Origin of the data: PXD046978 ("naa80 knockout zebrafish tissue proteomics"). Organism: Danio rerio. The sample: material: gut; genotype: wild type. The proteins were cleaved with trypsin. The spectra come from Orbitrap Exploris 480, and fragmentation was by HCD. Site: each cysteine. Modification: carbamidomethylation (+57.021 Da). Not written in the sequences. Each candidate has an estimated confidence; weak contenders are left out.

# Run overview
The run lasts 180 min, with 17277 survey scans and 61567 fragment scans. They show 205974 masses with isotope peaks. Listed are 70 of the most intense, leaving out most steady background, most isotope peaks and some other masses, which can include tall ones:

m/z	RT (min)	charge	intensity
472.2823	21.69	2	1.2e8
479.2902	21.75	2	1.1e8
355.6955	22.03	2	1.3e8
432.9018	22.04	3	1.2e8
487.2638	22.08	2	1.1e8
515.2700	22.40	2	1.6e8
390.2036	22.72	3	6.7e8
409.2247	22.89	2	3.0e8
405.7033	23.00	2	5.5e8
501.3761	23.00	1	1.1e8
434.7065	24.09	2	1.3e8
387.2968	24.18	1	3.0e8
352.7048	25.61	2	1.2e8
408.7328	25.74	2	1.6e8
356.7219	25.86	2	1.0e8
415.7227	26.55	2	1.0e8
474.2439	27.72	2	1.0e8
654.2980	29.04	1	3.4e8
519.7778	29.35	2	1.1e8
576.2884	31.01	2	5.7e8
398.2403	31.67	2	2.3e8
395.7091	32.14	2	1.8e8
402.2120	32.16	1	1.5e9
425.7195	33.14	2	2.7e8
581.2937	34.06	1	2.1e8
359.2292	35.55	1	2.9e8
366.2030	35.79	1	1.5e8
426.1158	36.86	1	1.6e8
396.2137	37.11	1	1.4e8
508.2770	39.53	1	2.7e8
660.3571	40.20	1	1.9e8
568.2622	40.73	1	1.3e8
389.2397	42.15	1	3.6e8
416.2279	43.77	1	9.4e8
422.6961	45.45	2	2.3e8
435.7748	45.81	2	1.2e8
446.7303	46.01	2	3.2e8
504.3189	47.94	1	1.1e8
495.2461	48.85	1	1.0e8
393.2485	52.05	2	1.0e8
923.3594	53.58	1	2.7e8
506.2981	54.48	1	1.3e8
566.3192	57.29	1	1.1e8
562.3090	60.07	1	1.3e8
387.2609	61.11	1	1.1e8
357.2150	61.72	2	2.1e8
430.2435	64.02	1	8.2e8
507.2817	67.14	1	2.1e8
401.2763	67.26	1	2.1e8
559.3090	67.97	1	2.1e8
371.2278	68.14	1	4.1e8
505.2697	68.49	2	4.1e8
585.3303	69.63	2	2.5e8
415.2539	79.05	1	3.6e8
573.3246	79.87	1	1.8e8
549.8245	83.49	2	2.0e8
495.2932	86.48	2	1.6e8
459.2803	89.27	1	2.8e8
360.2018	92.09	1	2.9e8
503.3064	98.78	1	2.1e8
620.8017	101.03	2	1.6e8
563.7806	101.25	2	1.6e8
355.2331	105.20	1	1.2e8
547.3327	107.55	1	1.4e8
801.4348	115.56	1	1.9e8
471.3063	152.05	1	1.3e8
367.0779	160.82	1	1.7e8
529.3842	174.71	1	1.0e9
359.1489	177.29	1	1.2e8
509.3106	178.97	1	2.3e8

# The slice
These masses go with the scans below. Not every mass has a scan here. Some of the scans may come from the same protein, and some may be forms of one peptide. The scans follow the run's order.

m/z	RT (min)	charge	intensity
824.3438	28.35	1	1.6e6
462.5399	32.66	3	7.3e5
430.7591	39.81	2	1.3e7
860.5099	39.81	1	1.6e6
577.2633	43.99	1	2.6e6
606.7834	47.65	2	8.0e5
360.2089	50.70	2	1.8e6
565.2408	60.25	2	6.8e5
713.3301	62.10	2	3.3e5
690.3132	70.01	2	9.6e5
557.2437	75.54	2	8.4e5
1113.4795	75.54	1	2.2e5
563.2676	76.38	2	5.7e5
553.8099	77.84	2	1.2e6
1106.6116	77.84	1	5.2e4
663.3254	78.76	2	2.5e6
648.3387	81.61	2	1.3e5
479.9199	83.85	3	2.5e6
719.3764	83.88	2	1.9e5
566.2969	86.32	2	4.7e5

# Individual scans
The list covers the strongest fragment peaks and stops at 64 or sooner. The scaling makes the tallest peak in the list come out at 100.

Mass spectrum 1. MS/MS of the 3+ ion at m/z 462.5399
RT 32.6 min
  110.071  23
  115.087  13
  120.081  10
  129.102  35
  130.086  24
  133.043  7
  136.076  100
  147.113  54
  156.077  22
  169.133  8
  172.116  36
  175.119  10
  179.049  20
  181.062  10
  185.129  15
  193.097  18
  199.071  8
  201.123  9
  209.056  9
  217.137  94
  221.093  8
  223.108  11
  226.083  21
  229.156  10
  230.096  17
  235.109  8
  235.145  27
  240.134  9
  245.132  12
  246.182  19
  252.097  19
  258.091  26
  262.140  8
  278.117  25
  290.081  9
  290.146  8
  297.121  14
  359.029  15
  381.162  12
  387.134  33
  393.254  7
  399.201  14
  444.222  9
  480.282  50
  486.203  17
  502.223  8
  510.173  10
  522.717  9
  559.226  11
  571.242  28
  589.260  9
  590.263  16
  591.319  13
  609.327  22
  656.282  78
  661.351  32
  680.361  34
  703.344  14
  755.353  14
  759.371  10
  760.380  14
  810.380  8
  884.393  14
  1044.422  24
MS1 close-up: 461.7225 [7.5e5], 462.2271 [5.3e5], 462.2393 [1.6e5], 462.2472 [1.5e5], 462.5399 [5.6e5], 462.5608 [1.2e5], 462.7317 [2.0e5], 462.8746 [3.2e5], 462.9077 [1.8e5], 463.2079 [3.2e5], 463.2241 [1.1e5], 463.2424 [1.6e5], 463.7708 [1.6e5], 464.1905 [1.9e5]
Candidates:
#1 MLPCEVPCHDK (99%)
From: N-acetylneuraminate-9-phosphate synthase (nansa, Q6P0K4)
Peak labels:
110.07: imm H
129.10: y1-H2O
130.09: y1-NH3
133.04: imm C(cam)
147.11: y1
217.14: a2
245.13: b2
262.14: y2
381.16: y9+++
387.13: int. PCE
399.20: y3
486.20: int. PCEV
510.17: int. PCHD
522.72: y8++
559.23: y4
571.24: y9++
656.28: y5
755.35: y6
884.39: y7
1044.42: y8

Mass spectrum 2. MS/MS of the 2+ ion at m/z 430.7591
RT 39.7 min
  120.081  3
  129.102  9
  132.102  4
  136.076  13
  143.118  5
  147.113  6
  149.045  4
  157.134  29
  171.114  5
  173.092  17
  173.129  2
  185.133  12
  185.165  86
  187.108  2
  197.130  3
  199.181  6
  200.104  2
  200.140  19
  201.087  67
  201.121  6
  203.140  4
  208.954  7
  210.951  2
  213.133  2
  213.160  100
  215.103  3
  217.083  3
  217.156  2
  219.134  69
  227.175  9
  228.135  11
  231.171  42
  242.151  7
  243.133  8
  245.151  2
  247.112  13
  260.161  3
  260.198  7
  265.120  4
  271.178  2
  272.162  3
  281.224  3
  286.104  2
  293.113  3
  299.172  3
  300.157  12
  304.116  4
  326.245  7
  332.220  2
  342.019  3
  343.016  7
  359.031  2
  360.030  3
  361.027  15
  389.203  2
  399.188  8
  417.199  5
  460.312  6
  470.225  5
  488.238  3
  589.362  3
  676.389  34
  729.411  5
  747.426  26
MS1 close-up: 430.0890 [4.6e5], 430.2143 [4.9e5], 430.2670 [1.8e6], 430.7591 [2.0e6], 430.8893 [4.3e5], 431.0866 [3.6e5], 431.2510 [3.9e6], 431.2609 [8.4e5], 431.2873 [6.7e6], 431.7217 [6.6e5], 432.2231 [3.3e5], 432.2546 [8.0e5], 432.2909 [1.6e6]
Candidates:
#1 LASESLIK (99%)
From: Large ribosomal subunit protein uL1 (rpl10a, Q6PC69)
Peak labels:
129.10: y1-H2O
147.11: y1
157.13: a2
260.20: y2
272.16: b3
460.31: y4
470.23: b5-H2O
488.24: b5
589.36: y5
676.39: y6
729.41: y7-H2O
747.43: y7

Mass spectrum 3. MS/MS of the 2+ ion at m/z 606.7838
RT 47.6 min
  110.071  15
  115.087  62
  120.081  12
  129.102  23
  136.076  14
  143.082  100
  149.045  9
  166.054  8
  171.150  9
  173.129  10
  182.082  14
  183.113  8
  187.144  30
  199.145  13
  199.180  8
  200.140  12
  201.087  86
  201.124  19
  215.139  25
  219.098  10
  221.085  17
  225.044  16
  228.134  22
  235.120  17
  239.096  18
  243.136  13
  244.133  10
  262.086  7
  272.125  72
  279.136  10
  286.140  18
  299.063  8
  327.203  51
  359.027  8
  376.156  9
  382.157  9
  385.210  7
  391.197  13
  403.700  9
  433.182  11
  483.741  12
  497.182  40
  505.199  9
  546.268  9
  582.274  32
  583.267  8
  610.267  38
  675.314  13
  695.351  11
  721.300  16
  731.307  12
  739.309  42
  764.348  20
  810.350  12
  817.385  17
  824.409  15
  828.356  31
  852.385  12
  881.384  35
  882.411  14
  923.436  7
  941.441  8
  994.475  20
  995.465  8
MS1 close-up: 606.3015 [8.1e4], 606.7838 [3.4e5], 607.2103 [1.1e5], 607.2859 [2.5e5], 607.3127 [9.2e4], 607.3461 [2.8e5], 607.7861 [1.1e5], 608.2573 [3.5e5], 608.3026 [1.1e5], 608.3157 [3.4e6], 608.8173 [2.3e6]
Candidates:
#1 AAELPHM(+15.99)DIEA (99%)
From: Large ribosomal subunit protein uL1 (rpl10a, Q6PC69)
Peak labels:
110.07: imm H
115.09: a2
143.08: b2
201.09: y2-H2O
219.10: y2
244.13: a3
272.13: b3
376.16: int. M(+15.99)DI
382.16: int. PHM(+15.99)
385.21: b4
497.18: int. PHM(+15.99)D
505.20: int. M(+15.99)DIE
610.27: int. PHM(+15.99)DI
731.31: y6
739.31: int. PHM(+15.99)DIE
810.35: y7-H2O
817.39: b8-CH4SO
828.36: y7
881.38: b8
923.44: y8-H2O
941.44: y8
994.48: b9

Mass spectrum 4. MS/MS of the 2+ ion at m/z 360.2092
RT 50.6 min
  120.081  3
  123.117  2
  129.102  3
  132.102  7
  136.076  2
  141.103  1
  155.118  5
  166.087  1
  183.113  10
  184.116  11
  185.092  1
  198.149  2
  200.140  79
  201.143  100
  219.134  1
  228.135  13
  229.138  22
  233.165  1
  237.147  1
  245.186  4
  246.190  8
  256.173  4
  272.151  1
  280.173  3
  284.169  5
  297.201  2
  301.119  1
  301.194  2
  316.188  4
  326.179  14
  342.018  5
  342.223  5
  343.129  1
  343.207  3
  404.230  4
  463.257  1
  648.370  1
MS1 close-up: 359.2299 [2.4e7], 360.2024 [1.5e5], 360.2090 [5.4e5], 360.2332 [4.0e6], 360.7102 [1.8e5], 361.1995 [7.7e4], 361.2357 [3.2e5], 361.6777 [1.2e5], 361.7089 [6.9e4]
Candidates:
#1 AGKFPSL (90%)
From: Large ribosomal subunit protein uL1 (rpl10a, Q6PC69)
Peak labels:
120.08: imm F
132.10: y1
219.13: y2
316.19: y3
404.23: b4
463.26: y4
648.37: y6

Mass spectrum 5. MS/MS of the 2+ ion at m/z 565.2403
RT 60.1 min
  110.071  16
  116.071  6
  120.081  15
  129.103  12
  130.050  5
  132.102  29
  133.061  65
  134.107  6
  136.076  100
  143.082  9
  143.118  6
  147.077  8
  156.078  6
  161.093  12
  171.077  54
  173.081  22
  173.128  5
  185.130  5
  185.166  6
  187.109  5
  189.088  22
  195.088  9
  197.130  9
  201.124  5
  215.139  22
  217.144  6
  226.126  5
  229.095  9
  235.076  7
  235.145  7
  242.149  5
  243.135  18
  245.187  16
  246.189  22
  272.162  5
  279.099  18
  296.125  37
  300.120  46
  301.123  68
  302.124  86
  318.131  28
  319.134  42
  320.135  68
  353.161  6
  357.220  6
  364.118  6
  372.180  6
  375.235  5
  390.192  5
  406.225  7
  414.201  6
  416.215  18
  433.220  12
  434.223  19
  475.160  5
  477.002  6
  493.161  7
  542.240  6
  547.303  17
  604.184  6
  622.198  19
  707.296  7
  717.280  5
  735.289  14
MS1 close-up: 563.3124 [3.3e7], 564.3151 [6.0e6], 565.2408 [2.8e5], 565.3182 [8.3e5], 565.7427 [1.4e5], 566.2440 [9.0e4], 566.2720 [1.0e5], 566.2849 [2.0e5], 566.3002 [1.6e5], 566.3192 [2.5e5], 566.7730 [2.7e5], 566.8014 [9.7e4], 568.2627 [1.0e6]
Candidates:
#1 M(+15.99)SEEELVYN (99%)
From: Large ribosomal subunit protein uL1 (rpl10a, Q6PC69)
Peak labels:
133.06: y1
136.08: imm Y
171.08: b2-CH4SO
235.08: b2
279.10: y2-NH3
296.13: y2
300.12: b3-CH4SO
364.12: b3
372.18: int. EEL
493.16: b4
622.20: b5
707.30: a6
717.28: b6-H2O
735.29: b6

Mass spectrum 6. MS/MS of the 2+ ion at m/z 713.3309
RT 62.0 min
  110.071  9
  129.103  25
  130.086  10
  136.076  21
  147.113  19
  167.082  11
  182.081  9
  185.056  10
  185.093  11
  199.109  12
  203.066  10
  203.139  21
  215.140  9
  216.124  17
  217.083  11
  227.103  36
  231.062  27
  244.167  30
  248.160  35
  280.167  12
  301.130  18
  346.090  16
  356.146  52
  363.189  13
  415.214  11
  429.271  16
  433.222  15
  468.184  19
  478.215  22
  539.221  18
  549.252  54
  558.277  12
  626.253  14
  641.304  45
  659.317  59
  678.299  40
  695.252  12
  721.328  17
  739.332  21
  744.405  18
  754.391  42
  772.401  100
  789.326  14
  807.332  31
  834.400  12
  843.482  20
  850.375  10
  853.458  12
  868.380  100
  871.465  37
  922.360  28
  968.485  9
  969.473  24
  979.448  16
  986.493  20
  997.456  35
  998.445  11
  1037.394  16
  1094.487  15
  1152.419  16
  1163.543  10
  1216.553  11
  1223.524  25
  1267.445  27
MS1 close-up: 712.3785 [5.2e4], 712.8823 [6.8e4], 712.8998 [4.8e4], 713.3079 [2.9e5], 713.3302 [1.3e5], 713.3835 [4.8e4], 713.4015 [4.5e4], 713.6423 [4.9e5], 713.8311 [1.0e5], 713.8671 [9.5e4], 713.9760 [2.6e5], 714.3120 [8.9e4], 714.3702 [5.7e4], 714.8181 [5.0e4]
Candidates:
#1 GSDHAASLEPEELA (99%)
From: N-acetylneuraminate-9-phosphate synthase (nansa, Q6P0K4)
Peak labels:
110.07: imm H
203.14: y2
356.15: int. EPE
468.18: b5
539.22: b6
558.28: y5
626.25: b7
641.30: y12++
721.33: b8-H2O
739.33: b8
850.38: b9-H2O
868.38: b9
1223.52: b12

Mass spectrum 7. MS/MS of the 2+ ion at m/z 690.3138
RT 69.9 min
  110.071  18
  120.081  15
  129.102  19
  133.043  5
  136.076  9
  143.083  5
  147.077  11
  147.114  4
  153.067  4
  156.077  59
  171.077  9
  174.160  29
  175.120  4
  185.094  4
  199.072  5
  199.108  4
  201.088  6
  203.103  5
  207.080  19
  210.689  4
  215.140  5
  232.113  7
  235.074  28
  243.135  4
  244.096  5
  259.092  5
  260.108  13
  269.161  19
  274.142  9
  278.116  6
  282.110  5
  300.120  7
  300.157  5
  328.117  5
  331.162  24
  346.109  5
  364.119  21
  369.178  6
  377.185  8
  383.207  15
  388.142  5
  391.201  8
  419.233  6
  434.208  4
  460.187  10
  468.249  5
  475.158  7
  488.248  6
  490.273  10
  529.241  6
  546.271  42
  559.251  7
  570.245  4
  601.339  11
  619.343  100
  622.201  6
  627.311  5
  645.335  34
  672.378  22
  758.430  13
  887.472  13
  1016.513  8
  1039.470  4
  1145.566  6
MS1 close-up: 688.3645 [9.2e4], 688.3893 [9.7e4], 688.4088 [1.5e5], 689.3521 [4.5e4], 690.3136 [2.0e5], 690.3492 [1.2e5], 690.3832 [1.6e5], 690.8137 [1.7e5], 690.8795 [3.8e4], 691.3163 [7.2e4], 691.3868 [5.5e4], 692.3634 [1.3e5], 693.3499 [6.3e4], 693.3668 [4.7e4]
Compared with scan 5, the neutral mass is about 250.15 Da heavier. The peaks in common include scan 5's b2, b3 and b5. Moved by the same mass: that scan's y1 to 383.21 (y3 here), y2 to 546.27 (y4 here).
Candidates:
#1 M(+15.99)SEEELVYNIH (99%)
From: Large ribosomal subunit protein uL1 (rpl10a, Q6PC69)
Peak labels:
110.07: imm H
136.08: imm Y
156.08: y1
171.08: b2-CH4SO
207.08: a2
215.14: int. EL-CO
235.07: b2
243.14: int. EL
259.09: int. EE
269.16: y2
278.12: int. YN
300.12: b3-CH4SO
346.11: b3-H2O
364.12: b3
377.19: int. VYN
383.21: y3
391.20: int. YNI
475.16: b4-H2O
490.27: int. LVYN
529.24: y4-NH3
546.27: y4
622.20: b5
645.34: y5
758.43: y6
887.47: y7
1016.51: y8
1145.57: y9

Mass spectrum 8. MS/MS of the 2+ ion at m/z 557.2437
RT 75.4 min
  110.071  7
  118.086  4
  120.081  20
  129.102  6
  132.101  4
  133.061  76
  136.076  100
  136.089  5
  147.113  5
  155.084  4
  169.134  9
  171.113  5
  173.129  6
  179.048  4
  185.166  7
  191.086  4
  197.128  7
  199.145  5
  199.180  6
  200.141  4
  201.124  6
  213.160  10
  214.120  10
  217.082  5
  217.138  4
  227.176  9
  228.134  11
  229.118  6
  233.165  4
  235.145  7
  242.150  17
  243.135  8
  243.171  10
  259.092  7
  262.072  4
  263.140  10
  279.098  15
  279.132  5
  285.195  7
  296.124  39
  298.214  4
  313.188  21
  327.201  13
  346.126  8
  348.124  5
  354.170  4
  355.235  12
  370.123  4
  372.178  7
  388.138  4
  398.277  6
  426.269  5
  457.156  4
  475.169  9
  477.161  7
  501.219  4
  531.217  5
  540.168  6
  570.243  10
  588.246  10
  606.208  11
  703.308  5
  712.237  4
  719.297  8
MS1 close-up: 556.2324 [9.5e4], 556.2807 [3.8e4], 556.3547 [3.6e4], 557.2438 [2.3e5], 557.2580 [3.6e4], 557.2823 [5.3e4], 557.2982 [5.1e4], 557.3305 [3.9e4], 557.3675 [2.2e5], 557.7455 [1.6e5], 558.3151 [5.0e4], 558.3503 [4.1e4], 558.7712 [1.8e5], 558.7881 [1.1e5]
Compared with scan 5, the neutral mass is about 15.99 Da lighter. The peaks in common include that scan's y1 and y2. Moved by the same mass: scan 5's b3 to 348.12, b4 to 477.16, b5 to 606.21, b6 to 719.30.
Candidates:
#1 MSEEELVYN (99%)
From: Large ribosomal subunit protein uL1 (rpl10a, Q6PC69)
Peak labels:
133.06: y1
136.08: imm Y
185.17: int. LV-CO
191.09: a2
213.16: int. LV
217.08: int. SE
235.15: int. VY-CO
243.14: int. EL
259.09: int. EE
263.14: int. VY
279.10: y2-NH3
296.12: y2
346.13: int. SEE
348.12: b3
370.12: int. EEE-H2O
372.18: int. EEL
388.14: int. EEE
475.17: int. SEEE
477.16: b4
501.22: int. EEEL
606.21: b5
719.30: b6

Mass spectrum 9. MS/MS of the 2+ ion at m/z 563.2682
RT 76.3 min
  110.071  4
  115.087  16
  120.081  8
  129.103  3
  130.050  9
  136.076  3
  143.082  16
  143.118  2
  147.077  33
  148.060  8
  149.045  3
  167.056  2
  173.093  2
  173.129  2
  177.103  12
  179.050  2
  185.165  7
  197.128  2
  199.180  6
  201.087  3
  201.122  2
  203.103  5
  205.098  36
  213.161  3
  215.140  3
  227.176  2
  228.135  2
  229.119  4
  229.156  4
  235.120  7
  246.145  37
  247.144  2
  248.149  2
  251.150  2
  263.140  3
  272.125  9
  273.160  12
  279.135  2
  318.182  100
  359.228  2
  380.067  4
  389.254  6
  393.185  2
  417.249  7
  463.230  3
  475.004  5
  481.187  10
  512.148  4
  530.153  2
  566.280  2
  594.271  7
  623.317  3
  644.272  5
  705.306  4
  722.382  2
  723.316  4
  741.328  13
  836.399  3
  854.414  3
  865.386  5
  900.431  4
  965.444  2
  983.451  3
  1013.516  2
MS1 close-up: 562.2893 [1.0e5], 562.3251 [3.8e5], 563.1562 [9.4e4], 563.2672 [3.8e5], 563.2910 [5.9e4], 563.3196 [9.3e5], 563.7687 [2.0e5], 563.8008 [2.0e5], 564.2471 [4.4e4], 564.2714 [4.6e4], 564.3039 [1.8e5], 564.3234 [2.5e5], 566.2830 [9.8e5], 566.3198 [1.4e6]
Relative to scan 3, the neutral mass is about 87.03 Da lighter. Recurring here: that scan's b2 and b3. Shifted by that mass: scan 3's y6 to 644.27 (y5 here), y7 to 741.33 (y6 here), y8 to 854.41 (y7 here).
Candidates:
#1 AAELPHMDIE (99%)
From: Large ribosomal subunit protein uL1 (rpl10a, Q6PC69)
Peak labels:
110.07: imm H
115.09: a2
130.05: y1-H2O
143.08: b2
148.06: y1
272.13: b3
481.19: int. PHMD
594.27: int. PHMDI
644.27: y5
723.32: y6-H2O
741.33: y6
836.40: y7-H2O
854.41: y7
865.39: b8
965.44: y8-H2O
983.45: y8

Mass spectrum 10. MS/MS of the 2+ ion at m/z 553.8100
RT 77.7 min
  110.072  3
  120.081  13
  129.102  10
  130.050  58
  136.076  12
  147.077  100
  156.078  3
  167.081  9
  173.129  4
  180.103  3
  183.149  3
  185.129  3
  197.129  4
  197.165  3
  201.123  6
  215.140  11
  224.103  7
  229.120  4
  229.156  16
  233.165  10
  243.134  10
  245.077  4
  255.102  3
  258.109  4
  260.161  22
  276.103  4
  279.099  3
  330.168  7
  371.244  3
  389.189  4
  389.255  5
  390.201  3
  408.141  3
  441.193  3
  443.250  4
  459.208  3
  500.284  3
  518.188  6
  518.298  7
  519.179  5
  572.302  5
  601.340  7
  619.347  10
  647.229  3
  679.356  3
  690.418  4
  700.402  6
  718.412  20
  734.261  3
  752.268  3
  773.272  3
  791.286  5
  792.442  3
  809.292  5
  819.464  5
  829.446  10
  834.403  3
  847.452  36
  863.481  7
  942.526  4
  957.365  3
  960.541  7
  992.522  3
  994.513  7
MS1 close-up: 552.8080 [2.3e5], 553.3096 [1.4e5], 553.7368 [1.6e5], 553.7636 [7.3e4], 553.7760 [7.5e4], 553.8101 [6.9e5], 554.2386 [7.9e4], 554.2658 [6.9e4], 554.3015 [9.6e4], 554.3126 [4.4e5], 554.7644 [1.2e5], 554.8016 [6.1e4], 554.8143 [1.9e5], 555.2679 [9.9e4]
Candidates:
#1 KFLETVELQ (99%)
From: Large ribosomal subunit protein uL1 (rpl10a, Q6PC69)
Peak labels:
120.08: imm F
130.05: y1-NH3
147.08: y1
173.13: int. TV-CO
201.12: int. TV
229.12: int. VE
243.13: y2-NH3
260.16: y2
330.17: int. ETV
371.24: b3-H2O
389.26: b3
390.20: int. FLE
443.25: int. LETV
459.21: int. ETVE
500.28: b4-H2O
518.30: b4
601.34: b5-H2O
619.35: b5
690.42: a6
700.40: b6-H2O
718.41: b6
819.46: a7
829.45: b7-H2O
847.45: b7
942.53: b8-H2O
960.54: b8

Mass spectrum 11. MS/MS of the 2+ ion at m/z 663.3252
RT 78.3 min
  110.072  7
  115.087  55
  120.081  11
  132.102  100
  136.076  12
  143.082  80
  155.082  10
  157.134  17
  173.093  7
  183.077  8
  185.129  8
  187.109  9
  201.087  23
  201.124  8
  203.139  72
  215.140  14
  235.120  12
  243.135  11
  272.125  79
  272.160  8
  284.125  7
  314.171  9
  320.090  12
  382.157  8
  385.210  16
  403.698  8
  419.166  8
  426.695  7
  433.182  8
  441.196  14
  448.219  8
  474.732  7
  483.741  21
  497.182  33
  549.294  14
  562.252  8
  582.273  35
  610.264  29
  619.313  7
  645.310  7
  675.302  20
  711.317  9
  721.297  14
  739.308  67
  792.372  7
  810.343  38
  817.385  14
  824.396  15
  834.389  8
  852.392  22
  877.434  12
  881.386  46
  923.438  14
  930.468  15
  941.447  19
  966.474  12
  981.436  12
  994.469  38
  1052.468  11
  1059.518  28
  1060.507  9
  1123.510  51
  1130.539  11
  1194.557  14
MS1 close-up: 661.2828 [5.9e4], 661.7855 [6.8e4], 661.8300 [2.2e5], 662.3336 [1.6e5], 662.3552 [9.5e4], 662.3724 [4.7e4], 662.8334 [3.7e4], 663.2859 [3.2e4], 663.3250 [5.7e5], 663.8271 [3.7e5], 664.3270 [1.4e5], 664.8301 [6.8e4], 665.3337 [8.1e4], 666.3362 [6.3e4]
Against scan 3, the neutral mass is about 113.08 Da heavier. Recurring here: that scan's b2, b3, b4, b8 and b9. Moved by the same mass: that scan's y7 to 941.45 (y8 here).
Candidates:
#1 AAELPHM(+15.99)DIEAL (99%)
From: Large ribosomal subunit protein uL1 (rpl10a, Q6PC69)
Peak labels:
110.07: imm H
115.09: a2
132.10: y1
143.08: b2
173.09: int. AE-CO
183.08: int. AE-H2O
185.13: y2-H2O
201.09: int. AE
203.14: y2
215.14: int. EL-CO
235.12: int. PH
243.14: int. EL
272.13: b3
314.17: y3-H2O
382.16: int. PHM(+15.99)
385.21: b4
441.20: b8++
497.18: int. PHM(+15.99)D
562.25: b10++
610.26: int. PHM(+15.99)DI
619.31: b6
739.31: int. PHM(+15.99)DIE
817.39: b8-CH4SO
881.39: b8
923.44: y8-H2O
930.47: b9-CH4SO
941.45: y8
966.47: a9
994.47: b9
1059.52: b10-CH4SO
1123.51: b10
1194.56: b11

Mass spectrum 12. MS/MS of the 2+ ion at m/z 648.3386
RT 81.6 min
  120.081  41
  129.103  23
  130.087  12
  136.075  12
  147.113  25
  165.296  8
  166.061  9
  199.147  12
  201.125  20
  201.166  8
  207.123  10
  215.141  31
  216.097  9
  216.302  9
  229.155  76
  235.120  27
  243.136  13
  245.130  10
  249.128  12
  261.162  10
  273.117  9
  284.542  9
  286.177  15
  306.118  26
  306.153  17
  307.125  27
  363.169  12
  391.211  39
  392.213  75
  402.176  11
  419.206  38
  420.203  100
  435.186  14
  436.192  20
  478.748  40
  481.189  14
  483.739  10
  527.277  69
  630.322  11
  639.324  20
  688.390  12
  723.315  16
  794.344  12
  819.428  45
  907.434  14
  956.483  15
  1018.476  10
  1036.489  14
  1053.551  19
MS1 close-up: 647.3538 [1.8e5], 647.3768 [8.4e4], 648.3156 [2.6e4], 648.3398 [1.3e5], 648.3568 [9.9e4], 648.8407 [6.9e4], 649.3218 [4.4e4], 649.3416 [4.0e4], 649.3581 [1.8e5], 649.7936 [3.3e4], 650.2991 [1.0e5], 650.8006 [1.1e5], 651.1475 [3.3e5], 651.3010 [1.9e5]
Candidates:
#1 ELPHMDIEALK (99%)
From: Large ribosomal subunit protein uL1 (rpl10a, Q6PC69)
Peak labels:
129.10: y1-H2O
130.09: y1-NH3
147.11: y1
215.14: a2
243.14: b2
478.75: y8++
481.19: int. PHMD
527.28: y9++
639.32: p-H2O++
688.39: y6
723.32: b6
819.43: y7
956.48: y8
1018.48: b9-H2O
1036.49: b9
1053.55: y9

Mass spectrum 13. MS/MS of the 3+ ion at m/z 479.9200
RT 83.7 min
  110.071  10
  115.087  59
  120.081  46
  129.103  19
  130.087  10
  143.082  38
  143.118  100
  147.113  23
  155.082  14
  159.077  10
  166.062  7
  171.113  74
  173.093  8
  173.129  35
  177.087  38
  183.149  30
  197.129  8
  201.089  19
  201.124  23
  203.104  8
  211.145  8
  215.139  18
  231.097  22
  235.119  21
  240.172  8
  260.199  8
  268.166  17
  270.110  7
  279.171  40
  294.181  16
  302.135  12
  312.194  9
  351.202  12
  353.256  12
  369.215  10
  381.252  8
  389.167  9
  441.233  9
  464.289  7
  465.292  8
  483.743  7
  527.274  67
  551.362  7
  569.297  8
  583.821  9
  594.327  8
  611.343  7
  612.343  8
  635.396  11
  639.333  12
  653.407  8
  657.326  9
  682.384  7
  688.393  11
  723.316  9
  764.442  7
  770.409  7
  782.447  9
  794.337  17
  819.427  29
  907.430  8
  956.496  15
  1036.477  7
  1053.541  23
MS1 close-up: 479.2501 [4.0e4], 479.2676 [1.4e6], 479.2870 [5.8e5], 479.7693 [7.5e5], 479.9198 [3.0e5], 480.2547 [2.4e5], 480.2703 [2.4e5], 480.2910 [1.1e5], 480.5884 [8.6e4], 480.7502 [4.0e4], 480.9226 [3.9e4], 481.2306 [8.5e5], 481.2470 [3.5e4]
Compared with scan 12, the neutral mass is about 142.08 Da heavier. Shared peaks include scan 12's y1, y6, y7, y8, y9 and y9++.
Candidates:
#1 AAELPHMDIEALK (99%)
From: Large ribosomal subunit protein uL1 (rpl10a, Q6PC69)
Peak labels:
110.07: imm H
115.09: a2
129.10: y1-H2O
130.09: y1-NH3
143.08: b2
147.11: y1
260.20: y2
527.27: y9++
583.82: y10++
639.33: y11-H2O++
688.39: y6
723.32: int. PHMDIE
819.43: y7
956.50: y8
1053.54: y9

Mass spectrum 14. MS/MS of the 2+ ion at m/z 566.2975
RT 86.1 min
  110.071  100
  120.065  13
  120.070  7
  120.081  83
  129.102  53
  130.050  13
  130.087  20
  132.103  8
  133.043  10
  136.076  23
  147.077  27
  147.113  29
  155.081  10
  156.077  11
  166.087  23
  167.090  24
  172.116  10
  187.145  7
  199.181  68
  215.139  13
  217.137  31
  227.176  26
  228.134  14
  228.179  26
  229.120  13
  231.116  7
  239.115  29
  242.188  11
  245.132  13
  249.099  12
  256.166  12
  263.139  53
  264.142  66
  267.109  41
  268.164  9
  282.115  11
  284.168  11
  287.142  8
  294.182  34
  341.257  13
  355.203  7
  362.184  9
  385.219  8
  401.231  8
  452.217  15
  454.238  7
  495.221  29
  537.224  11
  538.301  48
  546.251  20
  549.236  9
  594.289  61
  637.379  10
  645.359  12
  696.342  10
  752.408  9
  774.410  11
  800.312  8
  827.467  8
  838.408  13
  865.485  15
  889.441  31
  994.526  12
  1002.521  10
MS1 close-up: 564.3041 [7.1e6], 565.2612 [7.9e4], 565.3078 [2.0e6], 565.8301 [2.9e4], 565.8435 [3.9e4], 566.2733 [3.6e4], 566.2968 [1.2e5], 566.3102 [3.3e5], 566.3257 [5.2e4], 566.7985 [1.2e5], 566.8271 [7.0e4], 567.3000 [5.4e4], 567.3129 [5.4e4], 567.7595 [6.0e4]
Candidates:
#1 HELDVPFFK (99%)
From: N-acetylneuraminate-9-phosphate synthase (nansa, Q6P0K4)
Peak labels:
110.07: imm H
120.08: imm F
129.10: y1-H2O
130.09: y1-NH3
147.11: y1
229.12: int. LD
239.12: a2
249.10: b2-H2O
267.11: b2
294.18: y2
362.18: b3-H2O
495.22: b4
538.30: y4
594.29: b5
838.41: b7
865.49: y7
994.53: y8

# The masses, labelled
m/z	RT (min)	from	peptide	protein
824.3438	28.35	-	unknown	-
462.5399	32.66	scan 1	MLPCEVPCHDK	nansa
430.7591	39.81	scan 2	LASESLIK	rpl10a
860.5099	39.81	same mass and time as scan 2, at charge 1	LASESLIK	rpl10a
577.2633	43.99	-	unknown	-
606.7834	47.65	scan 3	AAELPHM(+15.99)DIEA	rpl10a
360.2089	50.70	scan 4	AGKFPSL	rpl10a
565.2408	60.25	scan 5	M(+15.99)SEEELVYN	rpl10a
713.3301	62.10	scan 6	GSDHAASLEPEELA	nansa
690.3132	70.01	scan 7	M(+15.99)SEEELVYNIH	rpl10a
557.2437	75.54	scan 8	MSEEELVYN	rpl10a
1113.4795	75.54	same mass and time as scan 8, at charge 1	MSEEELVYN	rpl10a
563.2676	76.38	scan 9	AAELPHMDIE	rpl10a
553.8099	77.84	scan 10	KFLETVELQ	rpl10a
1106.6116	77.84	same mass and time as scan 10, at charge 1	KFLETVELQ	rpl10a
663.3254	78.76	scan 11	AAELPHM(+15.99)DIEAL	rpl10a
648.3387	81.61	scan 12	ELPHMDIEALK	rpl10a
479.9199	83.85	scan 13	AAELPHMDIEALK	rpl10a
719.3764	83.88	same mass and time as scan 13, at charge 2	AAELPHMDIEALK	rpl10a
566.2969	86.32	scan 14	HELDVPFFK	nansa

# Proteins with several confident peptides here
- Scans 1, 6 and 14: 3 peptides of N-acetylneuraminate-9-phosphate synthase (nansa, Q6P0K4). These scans cover residues 123-131, 247-260 and 280-290 of its 359 residues.
- Scans 2, 3, 4, 5, 7, 8, 9, 10, 11, 12 and 13: 10 peptides of Large ribosomal subunit protein uL1 (rpl10a, Q6PC69). These scans cover residues 26-34, 78-90, 110-117, 130-136 and 173-183 of its 216 residues.